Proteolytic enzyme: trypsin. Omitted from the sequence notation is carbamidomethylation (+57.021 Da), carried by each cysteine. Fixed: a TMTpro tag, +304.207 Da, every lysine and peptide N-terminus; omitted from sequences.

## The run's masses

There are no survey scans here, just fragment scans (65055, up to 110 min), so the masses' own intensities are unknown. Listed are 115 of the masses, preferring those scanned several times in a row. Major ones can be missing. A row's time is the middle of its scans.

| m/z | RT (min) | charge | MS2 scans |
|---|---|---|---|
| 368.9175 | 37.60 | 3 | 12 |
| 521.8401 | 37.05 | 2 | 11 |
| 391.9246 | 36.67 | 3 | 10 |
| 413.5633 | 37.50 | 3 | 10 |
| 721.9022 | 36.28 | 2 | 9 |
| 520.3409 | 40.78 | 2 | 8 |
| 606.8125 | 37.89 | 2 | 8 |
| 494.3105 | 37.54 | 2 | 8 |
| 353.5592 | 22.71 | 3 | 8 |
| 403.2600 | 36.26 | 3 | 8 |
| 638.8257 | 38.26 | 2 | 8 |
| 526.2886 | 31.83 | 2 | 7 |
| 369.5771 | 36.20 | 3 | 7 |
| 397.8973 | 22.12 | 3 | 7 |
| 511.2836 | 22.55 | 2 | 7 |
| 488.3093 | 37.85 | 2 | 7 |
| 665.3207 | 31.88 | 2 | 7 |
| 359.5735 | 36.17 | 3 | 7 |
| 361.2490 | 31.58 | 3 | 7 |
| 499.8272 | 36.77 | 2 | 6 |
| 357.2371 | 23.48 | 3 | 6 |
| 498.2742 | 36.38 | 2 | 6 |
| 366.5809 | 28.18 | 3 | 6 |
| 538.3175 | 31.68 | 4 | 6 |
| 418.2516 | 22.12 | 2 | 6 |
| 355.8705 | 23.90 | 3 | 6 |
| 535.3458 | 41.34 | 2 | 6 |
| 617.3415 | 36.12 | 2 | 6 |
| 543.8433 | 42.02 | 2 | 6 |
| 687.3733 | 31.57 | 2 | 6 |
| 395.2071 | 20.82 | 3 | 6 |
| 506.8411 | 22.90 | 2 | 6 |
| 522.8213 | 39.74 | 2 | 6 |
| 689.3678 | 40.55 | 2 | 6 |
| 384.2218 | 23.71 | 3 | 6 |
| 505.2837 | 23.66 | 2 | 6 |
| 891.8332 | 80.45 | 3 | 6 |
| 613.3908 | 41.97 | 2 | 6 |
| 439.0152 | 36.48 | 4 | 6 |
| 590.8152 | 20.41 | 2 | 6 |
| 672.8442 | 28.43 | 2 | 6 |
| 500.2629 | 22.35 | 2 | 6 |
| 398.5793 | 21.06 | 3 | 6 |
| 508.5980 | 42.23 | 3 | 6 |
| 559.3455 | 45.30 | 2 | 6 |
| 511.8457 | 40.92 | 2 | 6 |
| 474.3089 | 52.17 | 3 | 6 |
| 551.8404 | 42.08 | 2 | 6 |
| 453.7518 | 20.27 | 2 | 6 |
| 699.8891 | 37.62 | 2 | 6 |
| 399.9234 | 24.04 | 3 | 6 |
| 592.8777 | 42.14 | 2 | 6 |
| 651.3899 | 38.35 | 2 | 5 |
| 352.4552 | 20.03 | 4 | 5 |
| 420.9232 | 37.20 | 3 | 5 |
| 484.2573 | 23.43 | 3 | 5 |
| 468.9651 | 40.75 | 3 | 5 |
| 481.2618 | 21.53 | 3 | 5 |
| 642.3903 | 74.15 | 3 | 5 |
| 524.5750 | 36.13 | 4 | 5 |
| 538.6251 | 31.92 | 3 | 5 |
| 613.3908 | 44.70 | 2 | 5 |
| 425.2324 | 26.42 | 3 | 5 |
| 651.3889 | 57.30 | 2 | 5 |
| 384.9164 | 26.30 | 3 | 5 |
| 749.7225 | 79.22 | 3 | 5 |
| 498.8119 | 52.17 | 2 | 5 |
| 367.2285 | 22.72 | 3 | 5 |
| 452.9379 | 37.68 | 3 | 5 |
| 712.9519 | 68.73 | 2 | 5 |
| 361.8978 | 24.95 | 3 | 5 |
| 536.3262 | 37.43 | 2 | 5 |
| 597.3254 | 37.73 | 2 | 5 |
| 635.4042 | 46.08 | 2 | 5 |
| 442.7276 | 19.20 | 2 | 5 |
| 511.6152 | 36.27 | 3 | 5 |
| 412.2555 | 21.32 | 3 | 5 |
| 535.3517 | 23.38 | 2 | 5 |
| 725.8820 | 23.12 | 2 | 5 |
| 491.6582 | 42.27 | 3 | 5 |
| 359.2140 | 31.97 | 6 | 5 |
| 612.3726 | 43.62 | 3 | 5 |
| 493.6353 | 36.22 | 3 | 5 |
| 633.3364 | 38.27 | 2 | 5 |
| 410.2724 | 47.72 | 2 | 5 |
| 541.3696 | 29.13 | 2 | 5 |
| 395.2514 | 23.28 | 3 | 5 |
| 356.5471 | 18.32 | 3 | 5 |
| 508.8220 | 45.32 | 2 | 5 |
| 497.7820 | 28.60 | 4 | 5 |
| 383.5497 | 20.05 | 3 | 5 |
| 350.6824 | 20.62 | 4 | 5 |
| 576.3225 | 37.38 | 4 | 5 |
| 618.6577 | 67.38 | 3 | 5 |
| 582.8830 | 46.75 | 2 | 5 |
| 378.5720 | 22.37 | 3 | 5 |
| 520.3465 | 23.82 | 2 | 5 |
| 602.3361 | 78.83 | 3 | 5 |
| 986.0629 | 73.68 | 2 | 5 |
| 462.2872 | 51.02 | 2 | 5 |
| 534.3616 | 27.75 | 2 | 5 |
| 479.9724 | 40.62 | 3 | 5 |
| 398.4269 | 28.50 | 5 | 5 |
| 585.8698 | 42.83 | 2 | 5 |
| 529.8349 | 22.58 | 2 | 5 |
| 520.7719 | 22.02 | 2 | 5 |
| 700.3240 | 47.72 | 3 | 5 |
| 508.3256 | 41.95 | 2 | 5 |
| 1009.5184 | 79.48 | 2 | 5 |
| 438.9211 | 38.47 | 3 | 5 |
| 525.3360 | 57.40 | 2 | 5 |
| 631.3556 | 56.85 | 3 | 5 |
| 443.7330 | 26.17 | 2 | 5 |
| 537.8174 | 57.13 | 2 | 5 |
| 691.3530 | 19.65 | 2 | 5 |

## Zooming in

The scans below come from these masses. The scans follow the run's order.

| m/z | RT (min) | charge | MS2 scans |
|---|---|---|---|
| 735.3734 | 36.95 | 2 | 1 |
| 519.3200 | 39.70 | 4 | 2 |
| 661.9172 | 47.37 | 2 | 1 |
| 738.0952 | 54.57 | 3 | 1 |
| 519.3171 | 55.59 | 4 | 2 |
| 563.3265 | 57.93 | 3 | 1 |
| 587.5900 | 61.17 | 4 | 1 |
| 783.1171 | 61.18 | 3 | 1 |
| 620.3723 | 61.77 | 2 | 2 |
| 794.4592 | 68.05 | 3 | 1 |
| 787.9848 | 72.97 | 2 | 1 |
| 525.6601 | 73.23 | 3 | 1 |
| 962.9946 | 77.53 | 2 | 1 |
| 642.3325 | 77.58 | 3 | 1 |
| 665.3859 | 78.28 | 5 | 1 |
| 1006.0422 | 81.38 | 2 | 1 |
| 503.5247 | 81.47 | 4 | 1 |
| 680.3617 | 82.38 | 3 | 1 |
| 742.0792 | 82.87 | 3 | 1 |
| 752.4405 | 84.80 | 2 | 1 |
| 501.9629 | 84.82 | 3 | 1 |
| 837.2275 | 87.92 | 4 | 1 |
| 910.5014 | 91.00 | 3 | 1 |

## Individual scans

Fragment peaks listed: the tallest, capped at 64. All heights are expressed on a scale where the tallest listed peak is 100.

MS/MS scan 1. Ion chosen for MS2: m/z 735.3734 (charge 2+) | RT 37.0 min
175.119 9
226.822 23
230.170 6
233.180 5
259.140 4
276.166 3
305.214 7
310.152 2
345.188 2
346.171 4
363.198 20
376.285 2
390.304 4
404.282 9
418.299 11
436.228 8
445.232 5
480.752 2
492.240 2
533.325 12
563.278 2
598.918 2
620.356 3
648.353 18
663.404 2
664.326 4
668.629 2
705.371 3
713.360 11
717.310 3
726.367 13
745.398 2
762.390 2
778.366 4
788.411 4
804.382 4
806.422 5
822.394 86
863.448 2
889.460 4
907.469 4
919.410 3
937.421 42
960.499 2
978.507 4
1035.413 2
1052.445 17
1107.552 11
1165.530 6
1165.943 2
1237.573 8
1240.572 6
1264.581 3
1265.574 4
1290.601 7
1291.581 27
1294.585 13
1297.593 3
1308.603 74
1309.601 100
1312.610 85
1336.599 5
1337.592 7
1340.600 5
Possible identities:
* LDDGTTAESTR, very high
Fragment annotation: 175.119 y1, 259.140 y2-NH3, 276.166 y2, 305.214 tag ion, 345.188 y3-H2O, 346.171 y3-NH3, 363.198 y3, 390.304 a1, 418.299 b1, 492.240 y4, 533.325 b2, 563.278 y5, 620.356 a3, 648.353 b3, 664.326 y6, 705.371 b4, 726.367 parent-H2O 2+, 788.411 b5-H2O, 804.382 y8-H2O, 806.422 b5, 822.394 y8, 889.460 b6-H2O, 907.469 b6, 919.410 y9-H2O, 937.421 y9, 960.499 b7-H2O, 978.507 b7, 1035.413 y10-NH3, 1052.445 y10, 1107.552 b8

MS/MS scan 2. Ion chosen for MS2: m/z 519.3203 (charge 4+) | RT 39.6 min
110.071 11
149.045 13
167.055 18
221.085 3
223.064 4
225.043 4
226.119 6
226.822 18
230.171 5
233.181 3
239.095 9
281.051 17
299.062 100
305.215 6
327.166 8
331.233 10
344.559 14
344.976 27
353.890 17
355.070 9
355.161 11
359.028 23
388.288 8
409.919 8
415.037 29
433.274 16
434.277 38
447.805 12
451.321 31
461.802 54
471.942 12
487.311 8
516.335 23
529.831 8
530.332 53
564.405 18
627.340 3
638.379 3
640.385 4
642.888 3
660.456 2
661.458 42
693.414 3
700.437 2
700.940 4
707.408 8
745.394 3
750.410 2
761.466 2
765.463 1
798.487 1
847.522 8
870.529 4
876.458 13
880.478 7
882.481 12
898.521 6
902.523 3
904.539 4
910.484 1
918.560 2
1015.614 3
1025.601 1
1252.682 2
Possible identities:
* GQKHPAGEPLK, very high
Fragment annotation: 110.071 H immonium, 226.119 PAG internal, 305.215 tag ion, 331.233 y3 2+, 353.890 b4 3+, 355.161 PAGE internal, 409.919 b6 3+, 451.321 y1, 461.802 b3 2+, 471.942 b8 3+, 530.332 b4 2+, 564.405 y2, 642.888 b7 2+, 661.458 y3, 707.408 b8 2+, 847.522 y5, 918.560 y6, 1015.614 y7

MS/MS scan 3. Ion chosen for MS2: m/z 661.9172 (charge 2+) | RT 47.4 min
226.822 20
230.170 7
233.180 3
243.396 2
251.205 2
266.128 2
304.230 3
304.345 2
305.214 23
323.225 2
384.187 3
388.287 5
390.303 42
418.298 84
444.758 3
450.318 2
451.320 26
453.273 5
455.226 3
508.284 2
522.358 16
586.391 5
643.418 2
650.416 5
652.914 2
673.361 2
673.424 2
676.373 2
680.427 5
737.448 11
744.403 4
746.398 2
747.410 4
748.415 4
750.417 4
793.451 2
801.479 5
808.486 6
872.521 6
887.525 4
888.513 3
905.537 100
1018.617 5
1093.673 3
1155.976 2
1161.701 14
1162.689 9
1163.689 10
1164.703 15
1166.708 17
Possible identities:
* LPASQAK, very high
Fragment annotation: 305.214 tag ion, 384.187 PASQ internal, 390.303 a1, 418.298 b1, 444.758 y6-NH3 2+, 451.320 y1, 453.273 y6 2+, 455.226 PASQA internal, 522.358 y2, 586.391 b3, 650.416 y3, 652.914 parent-H2O 2+, 673.424 b4, 737.448 y4, 801.479 b5, 808.486 y5, 872.521 b6, 887.525 y6-H2O, 888.513 y6-NH3, 905.537 y6

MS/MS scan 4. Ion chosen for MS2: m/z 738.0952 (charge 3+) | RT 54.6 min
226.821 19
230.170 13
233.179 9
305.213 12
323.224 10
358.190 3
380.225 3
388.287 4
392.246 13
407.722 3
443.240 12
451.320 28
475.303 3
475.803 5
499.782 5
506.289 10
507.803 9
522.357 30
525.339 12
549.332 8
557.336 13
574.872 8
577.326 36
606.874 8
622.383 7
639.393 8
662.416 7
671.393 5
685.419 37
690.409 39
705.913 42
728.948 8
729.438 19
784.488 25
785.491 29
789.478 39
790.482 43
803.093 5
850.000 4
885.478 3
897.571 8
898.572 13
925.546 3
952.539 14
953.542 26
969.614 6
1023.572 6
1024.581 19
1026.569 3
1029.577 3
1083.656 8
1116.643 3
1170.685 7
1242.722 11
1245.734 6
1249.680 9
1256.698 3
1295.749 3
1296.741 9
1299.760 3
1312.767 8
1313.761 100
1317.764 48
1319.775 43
Possible identities:
* DTGHVAIITQLHGNK, high
Fragment annotation: 305.213 tag ion, 358.190 b4 2+, 380.225 y4 2+, 392.246 a1, 407.722 b5 2+, 443.240 b6 2+, 451.320 y1, 499.782 b7 2+, 622.383 y3, 885.478 b6
Probably mixed in: SNAIVYAK (2+, m/z 737.45): 506.289 b2, 522.357 y2, 577.326 b3, 685.419 y3, 690.409 b4, 784.488 y4, 789.478 b5, 897.571 y5, 952.539 b6, 1023.572 b7

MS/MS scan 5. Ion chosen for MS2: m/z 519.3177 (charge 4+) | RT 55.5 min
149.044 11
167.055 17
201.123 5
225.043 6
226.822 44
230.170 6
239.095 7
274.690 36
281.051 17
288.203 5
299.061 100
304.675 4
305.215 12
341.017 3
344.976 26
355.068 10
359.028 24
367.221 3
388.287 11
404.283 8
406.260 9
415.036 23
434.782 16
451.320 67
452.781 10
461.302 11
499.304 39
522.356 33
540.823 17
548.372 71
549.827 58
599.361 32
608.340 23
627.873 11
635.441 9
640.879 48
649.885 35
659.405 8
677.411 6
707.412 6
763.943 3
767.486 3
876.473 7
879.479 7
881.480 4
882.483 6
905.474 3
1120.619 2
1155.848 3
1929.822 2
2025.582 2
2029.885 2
Possible identities:
* MKETVTVEPK, very high
Fragment annotation: 201.123 TV internal, 274.690 y2 2+, 305.215 tag ion, 434.782 b2 2+, 451.320 y1, 499.304 b3 2+, 540.823 b4-H2O 2+, 548.372 y2, 549.827 b4 2+, 599.361 b5 2+, 640.879 b6-H2O 2+, 649.885 b6 2+, 659.405 y3-H2O, 677.411 y3, 763.943 b8 2+

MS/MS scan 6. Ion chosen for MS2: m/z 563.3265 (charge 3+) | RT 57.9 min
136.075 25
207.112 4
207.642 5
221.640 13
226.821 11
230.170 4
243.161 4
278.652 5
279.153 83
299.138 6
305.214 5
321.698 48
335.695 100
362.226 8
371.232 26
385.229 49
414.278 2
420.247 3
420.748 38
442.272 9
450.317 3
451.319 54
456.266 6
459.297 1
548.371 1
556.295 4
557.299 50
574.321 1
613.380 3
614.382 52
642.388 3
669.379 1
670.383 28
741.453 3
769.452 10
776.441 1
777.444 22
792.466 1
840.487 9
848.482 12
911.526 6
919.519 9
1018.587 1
Possible identities:
* HDLVAAYYK, very high
Fragment annotation: 136.075 Y immonium, 221.640 b1 2+, 279.153 b2 2+, 305.214 tag ion, 335.695 b3 2+, 385.229 b4 2+, 414.278 a1, 420.748 b5 2+, 442.272 b1, 451.319 y1, 456.266 b6 2+, 557.299 b2, 614.382 y2, 642.388 a3, 670.383 b3, 741.453 a4, 769.452 b4, 777.444 y3, 840.487 b5, 848.482 y4, 911.526 b6, 919.519 y5, 1018.587 y6

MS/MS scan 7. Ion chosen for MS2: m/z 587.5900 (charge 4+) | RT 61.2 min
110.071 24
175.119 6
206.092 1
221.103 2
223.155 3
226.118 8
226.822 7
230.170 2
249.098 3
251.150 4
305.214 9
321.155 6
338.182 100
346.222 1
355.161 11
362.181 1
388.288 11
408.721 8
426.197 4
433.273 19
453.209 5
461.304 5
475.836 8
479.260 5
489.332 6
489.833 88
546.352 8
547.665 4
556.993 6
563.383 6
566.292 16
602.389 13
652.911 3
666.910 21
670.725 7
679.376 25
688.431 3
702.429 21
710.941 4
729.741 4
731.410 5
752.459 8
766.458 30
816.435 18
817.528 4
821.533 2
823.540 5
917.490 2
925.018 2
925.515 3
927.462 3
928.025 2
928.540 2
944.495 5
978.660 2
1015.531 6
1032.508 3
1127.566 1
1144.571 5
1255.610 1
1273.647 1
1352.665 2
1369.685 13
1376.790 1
Possible identities:
* QLKPQEAQHLLDYR, very high
Fragment annotation: 110.071 H immonium, 175.119 y1, 223.155 HL-CO internal, 226.118 PQ internal, 251.150 HL internal, 305.214 tag ion, 321.155 y2-NH3, 338.182 y2, 355.161 PQE internal, 408.721 y6 2+, 426.197 PQEA internal, 433.273 b1, 453.209 y3, 479.260 HLLD internal, 489.833 b3 2+, 546.352 b2, 556.993 b9 3+, 566.292 y4, 602.389 b5 2+, 666.910 b6 2+, 670.725 b12 3+, 679.376 y5, 702.429 b7 2+, 766.458 b8 2+, 816.435 y6, 927.462 y7-NH3, 944.495 y7, 978.660 b3, 1015.531 y8, 1144.571 y9, 1255.610 y10-NH3, 1352.665 y11-NH3, 1369.685 y11

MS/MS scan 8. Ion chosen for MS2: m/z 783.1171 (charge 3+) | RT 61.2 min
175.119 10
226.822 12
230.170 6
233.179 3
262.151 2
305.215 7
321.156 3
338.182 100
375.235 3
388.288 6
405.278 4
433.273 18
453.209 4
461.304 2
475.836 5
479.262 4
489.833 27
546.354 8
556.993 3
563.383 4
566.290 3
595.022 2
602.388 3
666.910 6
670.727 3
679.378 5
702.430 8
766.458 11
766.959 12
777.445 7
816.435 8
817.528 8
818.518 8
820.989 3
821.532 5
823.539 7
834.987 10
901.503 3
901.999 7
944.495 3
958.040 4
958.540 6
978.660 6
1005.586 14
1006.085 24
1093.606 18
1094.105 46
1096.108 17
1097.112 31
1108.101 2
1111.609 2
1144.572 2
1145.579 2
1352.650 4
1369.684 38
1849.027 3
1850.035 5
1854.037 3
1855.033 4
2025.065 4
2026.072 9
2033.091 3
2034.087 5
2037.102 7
Same neutral mass as scan 7, in a different charge state and at about the same time. Shared peaks include scan 7's y2, y3, y4, y5, y6, y7, y9 and y11.
Possible identities:
* QLKPQEAQHLLDYR, very high
Fragment annotation: 175.119 y1, 305.215 tag ion, 321.156 y2-NH3, 338.182 y2, 405.278 a1, 433.273 b1, 453.209 y3, 479.262 HLLD internal, 489.833 b3 2+, 546.354 b2, 566.290 y4, 602.388 b5 2+, 666.910 b6 2+, 679.378 y5, 702.430 b7 2+, 766.458 b8 2+, 766.959 b8 2+ iso1, 777.445 parent-NH3 3+, 816.435 y6, 834.987 b9 2+, 901.503 y12 2+, 944.495 y7, 958.040 y13 2+, 958.540 y13 2+ iso1, 978.660 b3, 1005.586 b12 2+, 1006.085 b12 2+ iso1, 1144.572 y9, 1145.579 y9 iso1, 1352.650 y11-NH3, 1369.684 y11

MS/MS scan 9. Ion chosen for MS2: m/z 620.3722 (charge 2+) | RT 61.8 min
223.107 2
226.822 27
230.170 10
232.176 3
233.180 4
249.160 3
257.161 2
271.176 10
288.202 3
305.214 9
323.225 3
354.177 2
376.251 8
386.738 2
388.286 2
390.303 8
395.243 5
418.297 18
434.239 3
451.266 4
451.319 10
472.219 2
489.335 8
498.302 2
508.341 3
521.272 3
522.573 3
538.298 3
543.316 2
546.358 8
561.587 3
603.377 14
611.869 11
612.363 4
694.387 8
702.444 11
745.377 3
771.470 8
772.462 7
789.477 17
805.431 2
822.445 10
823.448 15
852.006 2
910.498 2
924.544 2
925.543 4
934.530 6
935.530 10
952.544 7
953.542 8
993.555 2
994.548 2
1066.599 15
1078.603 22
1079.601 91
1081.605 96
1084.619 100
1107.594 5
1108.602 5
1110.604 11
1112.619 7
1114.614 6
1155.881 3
Possible identities:
* LQGVSYLR, very high
Fragment annotation: 271.176 y2-NH3, 288.202 y2, 305.214 tag ion, 390.303 a1, 418.297 b1, 434.239 y3-NH3, 451.266 y3, 521.272 y4-NH3, 538.298 y4, 546.358 b2, 603.377 b3, 694.387 y6, 702.444 b4, 771.470 b5-H2O, 789.477 b5, 822.445 y7, 924.544 a6, 934.530 b6-H2O, 952.544 b6, 953.542 b6 iso1

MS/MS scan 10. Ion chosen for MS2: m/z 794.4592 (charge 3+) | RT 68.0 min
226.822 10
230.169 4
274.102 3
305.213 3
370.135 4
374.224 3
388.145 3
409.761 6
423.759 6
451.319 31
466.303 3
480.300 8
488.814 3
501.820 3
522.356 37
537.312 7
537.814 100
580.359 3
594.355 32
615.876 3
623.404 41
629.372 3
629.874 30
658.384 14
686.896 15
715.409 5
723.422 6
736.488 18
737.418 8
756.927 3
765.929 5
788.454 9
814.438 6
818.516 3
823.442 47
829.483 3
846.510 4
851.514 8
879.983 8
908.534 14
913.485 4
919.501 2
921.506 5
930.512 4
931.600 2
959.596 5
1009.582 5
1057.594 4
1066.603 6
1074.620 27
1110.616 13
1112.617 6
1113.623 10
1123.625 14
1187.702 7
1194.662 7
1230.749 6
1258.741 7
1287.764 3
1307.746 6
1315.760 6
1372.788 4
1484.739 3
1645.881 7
Possible identities:
* RGQTVLDLAGGTGDLTAK, very high
Fragment annotation: 274.102 TGD internal, 305.213 tag ion, 374.224 b4 2+, 423.759 b5 2+, 451.319 y1, 480.300 b6 2+, 522.356 y2, 537.814 b7 2+, 594.355 b8 2+, 623.404 y3, 629.372 b3-NH3, 629.874 b9 2+, 658.384 b10 2+, 686.896 b11 2+, 736.488 y4, 737.418 b12 2+, 756.927 b13-H2O 2+, 765.929 b13 2+, 788.454 parent-H2O 3+, 814.438 b14-H2O 2+, 818.516 a5, 823.442 b14 2+, 829.483 b5-NH3, 846.510 b5, 851.514 y5, 879.983 b15 2+, 908.534 y6, 921.506 b16-H2O 2+, 930.512 b16 2+, 931.600 a6, 959.596 b6, 1009.582 y7, 1057.594 b7-NH3, 1066.603 y8, 1074.620 b7, 1123.625 y9, 1187.702 b8, 1194.662 y10, 1230.749 a9, 1258.741 b9, 1287.764 a10, 1307.746 y11, 1315.760 b10, 1372.788 b11, 1645.881 b14

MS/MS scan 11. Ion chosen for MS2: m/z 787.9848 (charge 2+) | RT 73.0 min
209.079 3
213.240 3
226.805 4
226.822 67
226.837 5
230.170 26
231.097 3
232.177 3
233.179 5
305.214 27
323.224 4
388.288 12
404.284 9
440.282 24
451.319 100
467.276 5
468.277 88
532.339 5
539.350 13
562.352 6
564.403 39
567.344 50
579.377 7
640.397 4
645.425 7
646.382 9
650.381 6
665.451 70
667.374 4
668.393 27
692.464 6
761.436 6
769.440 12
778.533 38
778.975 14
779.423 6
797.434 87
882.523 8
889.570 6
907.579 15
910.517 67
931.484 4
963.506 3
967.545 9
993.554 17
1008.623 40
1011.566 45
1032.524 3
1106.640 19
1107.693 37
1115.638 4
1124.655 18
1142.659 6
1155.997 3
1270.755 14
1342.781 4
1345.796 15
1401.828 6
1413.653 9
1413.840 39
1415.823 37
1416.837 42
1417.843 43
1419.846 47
Possible identities:
* YVTEITLK, very high
Fragment annotation: 231.097 TE internal, 305.214 tag ion, 440.282 a1, 451.319 y1, 468.277 b1, 539.350 a2, 564.403 y2, 567.344 b2, 640.397 a3, 650.381 b3-H2O, 665.451 y3, 668.393 b3, 769.440 a4, 778.533 y4, 778.975 parent-H2O 2+, 779.423 b4-H2O, 797.434 b4, 882.523 a5, 889.570 y5-H2O, 907.579 y5, 910.517 b5, 993.554 b6-H2O, 1008.623 y6, 1011.566 b6, 1106.640 b7-H2O, 1107.693 y7, 1124.655 b7

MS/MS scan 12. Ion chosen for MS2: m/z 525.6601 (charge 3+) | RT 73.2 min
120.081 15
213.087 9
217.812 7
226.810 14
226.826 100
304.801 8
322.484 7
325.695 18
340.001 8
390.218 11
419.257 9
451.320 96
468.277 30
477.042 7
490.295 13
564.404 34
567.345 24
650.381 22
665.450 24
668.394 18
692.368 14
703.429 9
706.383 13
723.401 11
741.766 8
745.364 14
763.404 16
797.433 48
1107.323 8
Same neutral mass as scan 11, in a different charge state and at about the same time. The peaks in common include scan 11's b1, b2, b3, b4, y1, y2 and y3.
Possible identities:
* YVTEITLK, very high
Fragment annotation: 451.320 y1, 468.277 b1, 564.404 y2, 567.345 b2, 650.381 b3-H2O, 665.450 y3, 668.394 b3, 797.433 b4

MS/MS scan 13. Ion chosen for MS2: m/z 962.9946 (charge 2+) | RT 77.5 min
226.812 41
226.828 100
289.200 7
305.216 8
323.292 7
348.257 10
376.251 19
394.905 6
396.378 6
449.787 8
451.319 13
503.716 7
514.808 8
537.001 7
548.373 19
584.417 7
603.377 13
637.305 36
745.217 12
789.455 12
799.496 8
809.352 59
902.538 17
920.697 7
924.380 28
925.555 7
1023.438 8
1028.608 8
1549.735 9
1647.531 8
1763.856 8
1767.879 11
Possible identities:
* ALNWIVN[Deamidated]GDNANYR, very high
Fragment annotation: 305.216 tag ion, 348.257 a1, 376.251 b1, 503.716 y9-NH3 2+, 603.377 b3, 637.305 y5, 789.455 b4, 809.352 y7, 902.538 b5, 924.380 y8, 1023.438 y9, 1549.735 y13

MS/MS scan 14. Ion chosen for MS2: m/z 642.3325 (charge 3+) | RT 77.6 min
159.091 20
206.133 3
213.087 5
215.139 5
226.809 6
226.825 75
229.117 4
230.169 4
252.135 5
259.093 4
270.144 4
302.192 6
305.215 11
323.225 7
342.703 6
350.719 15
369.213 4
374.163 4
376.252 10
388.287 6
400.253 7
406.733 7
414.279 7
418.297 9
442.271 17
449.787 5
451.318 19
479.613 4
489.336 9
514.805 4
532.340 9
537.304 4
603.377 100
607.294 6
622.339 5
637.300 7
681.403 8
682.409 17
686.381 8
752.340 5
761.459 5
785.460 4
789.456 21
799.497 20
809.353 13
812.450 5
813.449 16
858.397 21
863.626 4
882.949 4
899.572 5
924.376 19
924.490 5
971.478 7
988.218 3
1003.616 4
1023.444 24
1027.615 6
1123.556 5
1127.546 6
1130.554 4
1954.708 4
The same neutral mass as scan 13, at another charge and at about the same time. Shared peaks include scan 13's b1, b3, b4, y5, y7, y8 and y9.
Possible identities:
* ALNWIVN[Deamidated]GDNANYR, high
Fragment annotation: 159.091 W immonium, 305.215 tag ion, 376.252 b1, 489.336 b2, 603.377 b3, 637.300 y5, 752.340 y6, 761.459 a4, 789.456 b4, 809.353 y7, 924.376 y8, 1023.444 y9

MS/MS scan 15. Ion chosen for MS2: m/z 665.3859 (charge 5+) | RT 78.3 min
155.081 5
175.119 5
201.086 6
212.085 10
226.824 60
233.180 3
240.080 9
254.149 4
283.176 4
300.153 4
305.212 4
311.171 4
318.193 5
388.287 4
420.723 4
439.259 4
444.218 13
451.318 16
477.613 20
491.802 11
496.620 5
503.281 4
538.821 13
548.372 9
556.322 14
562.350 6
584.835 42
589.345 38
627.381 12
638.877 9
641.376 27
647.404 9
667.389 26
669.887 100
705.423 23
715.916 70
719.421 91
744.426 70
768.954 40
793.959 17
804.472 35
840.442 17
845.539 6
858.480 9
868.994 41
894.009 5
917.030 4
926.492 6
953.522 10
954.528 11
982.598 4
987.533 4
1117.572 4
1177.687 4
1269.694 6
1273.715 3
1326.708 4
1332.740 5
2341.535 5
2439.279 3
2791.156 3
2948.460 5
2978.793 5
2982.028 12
Possible identities:
* TGVILGHEGIGVVAEVGPGVTSLKPGDR, very high
Fragment annotation: 155.081 GP internal, 175.119 y1, 201.086 AE internal, 254.149 VGP internal, 300.153 EGI internal, 305.212 tag ion, 311.171 VGPG internal, 444.218 y4, 477.613 y11 3+, 491.802 b7 2+, 496.620 y12 3+, 538.821 y7 2+, 556.322 b8 2+, 562.350 b3, 584.835 b9 2+, 589.345 y8 2+, 638.877 y9 2+, 641.376 b10 2+, 667.389 y10 2+, 669.887 b11 2+, 715.916 y11 2+, 719.421 b12 2+, 744.426 y12 2+, 768.954 b13 2+, 793.959 y13 2+, 804.472 b14 2+, 845.539 b6, 858.480 y14 2+, 868.994 b15 2+, 982.598 b7, 1177.687 y8

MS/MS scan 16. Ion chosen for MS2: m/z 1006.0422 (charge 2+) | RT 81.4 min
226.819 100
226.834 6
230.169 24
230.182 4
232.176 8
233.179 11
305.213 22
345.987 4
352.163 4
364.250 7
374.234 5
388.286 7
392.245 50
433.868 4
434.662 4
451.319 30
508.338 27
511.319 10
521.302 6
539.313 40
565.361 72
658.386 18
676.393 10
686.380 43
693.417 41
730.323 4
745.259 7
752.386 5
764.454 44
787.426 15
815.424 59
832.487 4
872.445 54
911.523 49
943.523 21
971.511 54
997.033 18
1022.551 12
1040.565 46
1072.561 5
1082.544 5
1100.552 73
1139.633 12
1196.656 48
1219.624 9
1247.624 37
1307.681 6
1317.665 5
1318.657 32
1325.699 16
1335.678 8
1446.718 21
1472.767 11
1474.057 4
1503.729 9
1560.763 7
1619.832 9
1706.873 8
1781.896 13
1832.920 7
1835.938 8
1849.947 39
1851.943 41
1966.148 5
Possible identities:
* SFFEGVEFAQGGK, very high
Fragment annotation: 305.213 tag ion, 364.250 a1, 392.245 b1, 451.319 y1, 508.338 y2, 511.319 a2, 521.302 b2-H2O, 539.313 b2, 565.361 y3, 658.386 a3, 676.393 y4-NH3, 686.380 b3, 693.417 y4, 764.454 y5, 787.426 a4, 815.424 b4, 872.445 b5, 911.523 y6, 943.523 a6, 971.511 b6, 997.033 parent-H2O 2+, 1022.551 y7-H2O, 1040.565 y7, 1072.561 a7, 1082.544 b7-H2O, 1100.552 b7, 1139.633 y8, 1196.656 y9, 1219.624 a8, 1247.624 b8, 1307.681 y10-H2O, 1318.657 b9, 1325.699 y10, 1446.718 b10, 1472.767 y11, 1503.729 b11, 1560.763 b12, 1619.832 y12

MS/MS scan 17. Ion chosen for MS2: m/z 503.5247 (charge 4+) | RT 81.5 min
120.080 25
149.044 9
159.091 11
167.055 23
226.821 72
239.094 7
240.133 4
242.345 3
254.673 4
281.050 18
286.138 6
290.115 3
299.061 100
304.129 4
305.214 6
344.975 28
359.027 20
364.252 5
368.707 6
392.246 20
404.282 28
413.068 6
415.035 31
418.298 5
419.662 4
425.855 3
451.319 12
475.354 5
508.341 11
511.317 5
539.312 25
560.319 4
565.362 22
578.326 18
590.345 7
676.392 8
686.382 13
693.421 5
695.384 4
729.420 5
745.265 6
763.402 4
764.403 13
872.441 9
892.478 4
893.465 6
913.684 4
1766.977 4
The same neutral mass as scan 16, at another charge and at about the same time. Shared peaks include scan 16's b1, b2, b3, b5, y1, y2, y3 and y4.
Possible identities:
* SFFEGVEFAQGGK, very high
Fragment annotation: 120.080 F immonium, 254.673 y2 2+, 286.138 EGV internal, 305.214 tag ion, 364.252 a1, 392.246 b1, 451.319 y1, 508.341 y2, 511.317 a2, 539.312 b2, 565.362 y3, 676.392 y4-NH3, 686.382 b3, 693.421 y4, 872.441 b5

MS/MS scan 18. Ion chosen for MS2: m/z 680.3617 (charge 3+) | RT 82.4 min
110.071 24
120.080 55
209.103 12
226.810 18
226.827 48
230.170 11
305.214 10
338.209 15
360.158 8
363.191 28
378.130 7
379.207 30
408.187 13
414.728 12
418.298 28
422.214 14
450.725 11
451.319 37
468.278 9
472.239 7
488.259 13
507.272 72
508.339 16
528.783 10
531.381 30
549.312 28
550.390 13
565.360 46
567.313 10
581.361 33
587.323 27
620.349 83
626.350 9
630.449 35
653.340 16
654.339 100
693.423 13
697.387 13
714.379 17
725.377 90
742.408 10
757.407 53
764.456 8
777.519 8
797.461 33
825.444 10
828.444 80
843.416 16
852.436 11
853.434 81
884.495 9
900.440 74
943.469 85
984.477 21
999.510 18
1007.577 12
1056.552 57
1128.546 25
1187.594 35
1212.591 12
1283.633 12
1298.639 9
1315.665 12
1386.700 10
Compared with scan 16, this peptide measures about 27.99 Da heavier. Shared peaks include that scan's y1, y2, y3, y4 and y5. Shifted by that mass: scan 16's b2 to 567.313, b3 to 714.379, b4 to 843.416, b5 to 900.440, b6 to 999.510.
Possible identities:
* S[Formyl]FFEGVEFAQGGK, high
Fragment annotation: 120.080 F immonium, 305.214 tag ion, 451.319 y1, 508.339 y2, 565.360 y3, 567.313 b2, 654.339 y10-H2O 2+, 693.423 y4, 714.379 b3, 764.456 y5, 843.416 b4, 900.440 b5, 999.510 b6, 1128.546 b7

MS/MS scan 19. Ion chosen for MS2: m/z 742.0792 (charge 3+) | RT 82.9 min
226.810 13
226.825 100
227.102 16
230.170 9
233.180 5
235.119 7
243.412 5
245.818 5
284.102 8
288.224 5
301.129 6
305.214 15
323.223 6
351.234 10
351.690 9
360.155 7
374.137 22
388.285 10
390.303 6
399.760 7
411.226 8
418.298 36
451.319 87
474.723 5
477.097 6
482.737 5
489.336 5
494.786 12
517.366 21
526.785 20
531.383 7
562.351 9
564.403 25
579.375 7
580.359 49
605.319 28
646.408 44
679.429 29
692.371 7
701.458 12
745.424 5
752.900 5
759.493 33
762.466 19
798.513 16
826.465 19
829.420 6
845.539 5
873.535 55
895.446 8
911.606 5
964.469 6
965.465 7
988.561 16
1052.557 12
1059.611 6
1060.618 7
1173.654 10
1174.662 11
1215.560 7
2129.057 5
Possible identities:
* GENPFDSYVLPHLK, very high
Fragment annotation: 305.214 tag ion, 351.234 y3 2+, 360.155 PFD internal, 399.760 y4 2+, 451.319 y1, 564.403 y2, 605.319 b3, 701.458 y3, 798.513 y4, 911.606 y5, 964.469 b6, 965.465 b6 iso1

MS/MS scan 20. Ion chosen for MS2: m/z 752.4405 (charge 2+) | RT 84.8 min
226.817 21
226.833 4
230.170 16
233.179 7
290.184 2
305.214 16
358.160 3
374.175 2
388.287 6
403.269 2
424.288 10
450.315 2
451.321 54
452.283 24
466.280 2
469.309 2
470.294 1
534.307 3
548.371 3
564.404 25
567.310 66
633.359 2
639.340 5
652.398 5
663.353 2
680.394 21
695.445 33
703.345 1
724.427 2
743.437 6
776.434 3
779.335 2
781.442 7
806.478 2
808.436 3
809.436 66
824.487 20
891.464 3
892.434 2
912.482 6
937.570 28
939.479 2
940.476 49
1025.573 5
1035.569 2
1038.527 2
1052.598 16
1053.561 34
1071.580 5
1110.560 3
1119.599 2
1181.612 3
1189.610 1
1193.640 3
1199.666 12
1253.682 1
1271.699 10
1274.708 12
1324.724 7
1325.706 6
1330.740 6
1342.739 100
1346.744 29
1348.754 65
Possible identities:
* FDLEMLK, very high
Fragment annotation: 305.214 tag ion, 358.160 DLE internal, 374.175 LEM internal, 424.288 a1, 451.321 y1, 452.283 b1, 564.404 y2, 567.310 b2, 652.398 a3, 680.394 b3, 695.445 y3, 743.437 parent-H2O 2+, 781.442 a4, 806.478 y4-H2O, 809.436 b4, 824.487 y4, 912.482 a5, 937.570 y5, 940.476 b5, 1025.573 a6, 1052.598 y6, 1053.561 b6

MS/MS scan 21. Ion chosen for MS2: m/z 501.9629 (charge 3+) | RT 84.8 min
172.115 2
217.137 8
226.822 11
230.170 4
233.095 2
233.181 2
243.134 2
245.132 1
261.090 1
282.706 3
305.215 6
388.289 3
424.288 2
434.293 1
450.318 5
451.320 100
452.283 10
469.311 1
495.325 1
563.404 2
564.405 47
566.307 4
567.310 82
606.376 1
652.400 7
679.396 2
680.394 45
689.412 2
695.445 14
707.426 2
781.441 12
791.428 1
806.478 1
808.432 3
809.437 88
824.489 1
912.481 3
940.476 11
Same neutral mass as scan 20, at another charge and at about the same time. Recurring here: that scan's b2, b3, b4, b5, y1, y2, y3 and y4.
Possible identities:
* FDLEMLK, very high
Fragment annotation: 217.137 ML-CO internal, 233.095 EM-CO internal, 243.134 LE internal, 245.132 ML internal, 261.090 EM internal, 282.706 y2 2+, 305.215 tag ion, 424.288 a1, 434.293 y1-NH3, 451.320 y1, 452.283 b1, 564.405 y2, 567.310 b2, 652.400 a3, 680.394 b3, 695.445 y3, 781.441 a4, 791.428 b4-H2O, 806.478 y4-H2O, 809.437 b4, 824.489 y4, 912.481 a5, 940.476 b5

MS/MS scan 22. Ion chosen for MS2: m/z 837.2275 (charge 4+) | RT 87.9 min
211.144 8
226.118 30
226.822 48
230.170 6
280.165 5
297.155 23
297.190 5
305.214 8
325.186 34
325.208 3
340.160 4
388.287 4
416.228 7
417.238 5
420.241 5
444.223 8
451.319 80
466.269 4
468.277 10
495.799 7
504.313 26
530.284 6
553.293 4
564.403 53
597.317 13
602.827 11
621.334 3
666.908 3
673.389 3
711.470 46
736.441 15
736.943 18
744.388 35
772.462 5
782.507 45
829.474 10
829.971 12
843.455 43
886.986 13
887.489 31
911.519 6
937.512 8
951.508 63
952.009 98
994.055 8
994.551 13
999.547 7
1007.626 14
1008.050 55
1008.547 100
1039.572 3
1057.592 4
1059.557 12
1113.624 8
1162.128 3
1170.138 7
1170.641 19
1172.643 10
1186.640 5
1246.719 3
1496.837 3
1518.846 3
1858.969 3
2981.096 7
Possible identities:
* YEFVPVKADDEIPLNPQAFIK, very high
Fragment annotation: 211.144 IP internal, 226.118 PQ internal, 297.155 PQA internal, 305.214 tag ion, 325.186 PLN internal, 340.160 NPQ internal, 444.223 PQAF internal, 451.319 y1, 468.277 b1, 495.799 y6-NH3 2+, 504.313 y6 2+, 564.403 y2, 597.317 b2, 621.334 PLNPQA internal, 711.470 y3, 736.441 b7 2+, 736.943 b7 2+ iso1, 744.388 b3, 782.507 y4, 829.474 b9 2+, 829.971 b9 2+ iso1, 843.455 b4, 886.986 b10 2+, 951.508 b11 2+, 952.009 b11 2+ iso1, 1007.626 y6, 1008.050 b12 2+, 1008.547 b12 2+ iso1, 1039.572 b6, 1170.138 b15 2+, 1170.641 b15 2+ iso1

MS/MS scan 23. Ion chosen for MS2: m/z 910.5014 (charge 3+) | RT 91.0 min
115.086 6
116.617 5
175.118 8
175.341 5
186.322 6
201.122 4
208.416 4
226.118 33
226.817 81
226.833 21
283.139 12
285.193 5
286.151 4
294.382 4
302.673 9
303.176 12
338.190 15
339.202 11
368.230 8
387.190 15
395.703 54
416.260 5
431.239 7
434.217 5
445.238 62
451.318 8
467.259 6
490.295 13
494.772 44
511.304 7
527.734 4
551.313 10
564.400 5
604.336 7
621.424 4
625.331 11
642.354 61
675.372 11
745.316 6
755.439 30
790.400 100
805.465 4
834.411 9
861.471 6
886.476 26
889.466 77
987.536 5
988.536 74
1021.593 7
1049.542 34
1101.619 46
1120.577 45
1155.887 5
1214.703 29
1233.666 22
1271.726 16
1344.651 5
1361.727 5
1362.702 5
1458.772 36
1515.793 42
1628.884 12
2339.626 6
Possible identities:
* GQNADVVLLGPQIAYMLPEIQR, very high
Fragment annotation: 175.118 y1, 226.118 PQ internal, 283.139 GPQ internal, 286.151 y2-NH3, 303.176 y2, 339.202 PQI internal, 416.260 y3, 490.295 b2, 604.336 b3, 625.331 y5-NH3, 642.354 y5, 675.372 b4, 755.439 y6, 790.400 b5, 861.471 a6, 886.476 y7, 889.466 b6, 988.536 b7, 1049.542 y8, 1101.619 b8, 1120.577 y9, 1214.703 b9, 1233.666 y10, 1271.726 b10, 1361.727 y11, 1458.772 y12, 1515.793 y13, 1628.884 y14

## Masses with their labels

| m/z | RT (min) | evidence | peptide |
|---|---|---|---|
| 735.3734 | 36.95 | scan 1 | LDDGTTAESTR |
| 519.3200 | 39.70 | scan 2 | GQKHPAGEPLK |
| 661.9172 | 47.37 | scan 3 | LPASQAK |
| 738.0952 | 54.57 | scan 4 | DTGHVAIITQLHGNK |
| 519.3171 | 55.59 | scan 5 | MKETVTVEPK |
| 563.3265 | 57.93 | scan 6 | HDLVAAYYK |
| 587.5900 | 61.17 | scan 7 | QLKPQEAQHLLDYR |
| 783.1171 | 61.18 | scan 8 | QLKPQEAQHLLDYR |
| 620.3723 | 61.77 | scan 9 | LQGVSYLR |
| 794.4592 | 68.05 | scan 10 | RGQTVLDLAGGTGDLTAK |
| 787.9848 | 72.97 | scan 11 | YVTEITLK |
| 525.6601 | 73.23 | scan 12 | YVTEITLK |
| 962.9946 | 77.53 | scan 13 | ALNWIVN[Deamidated]GDNANYR |
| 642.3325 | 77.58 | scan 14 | ALNWIVN[Deamidated]GDNANYR |
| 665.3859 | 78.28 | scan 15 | TGVILGHEGIGVVAEVGPGVTSLKPGDR |
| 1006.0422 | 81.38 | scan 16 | SFFEGVEFAQGGK |
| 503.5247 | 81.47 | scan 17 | SFFEGVEFAQGGK |
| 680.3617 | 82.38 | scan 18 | S[Formyl]FFEGVEFAQGGK |
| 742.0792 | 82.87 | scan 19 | GENPFDSYVLPHLK |
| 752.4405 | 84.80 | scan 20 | FDLEMLK |
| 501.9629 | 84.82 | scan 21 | FDLEMLK |
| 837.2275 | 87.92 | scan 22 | YEFVPVKADDEIPLNPQAFIK |
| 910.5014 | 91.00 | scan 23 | GQNADVVLLGPQIAYMLPEIQR |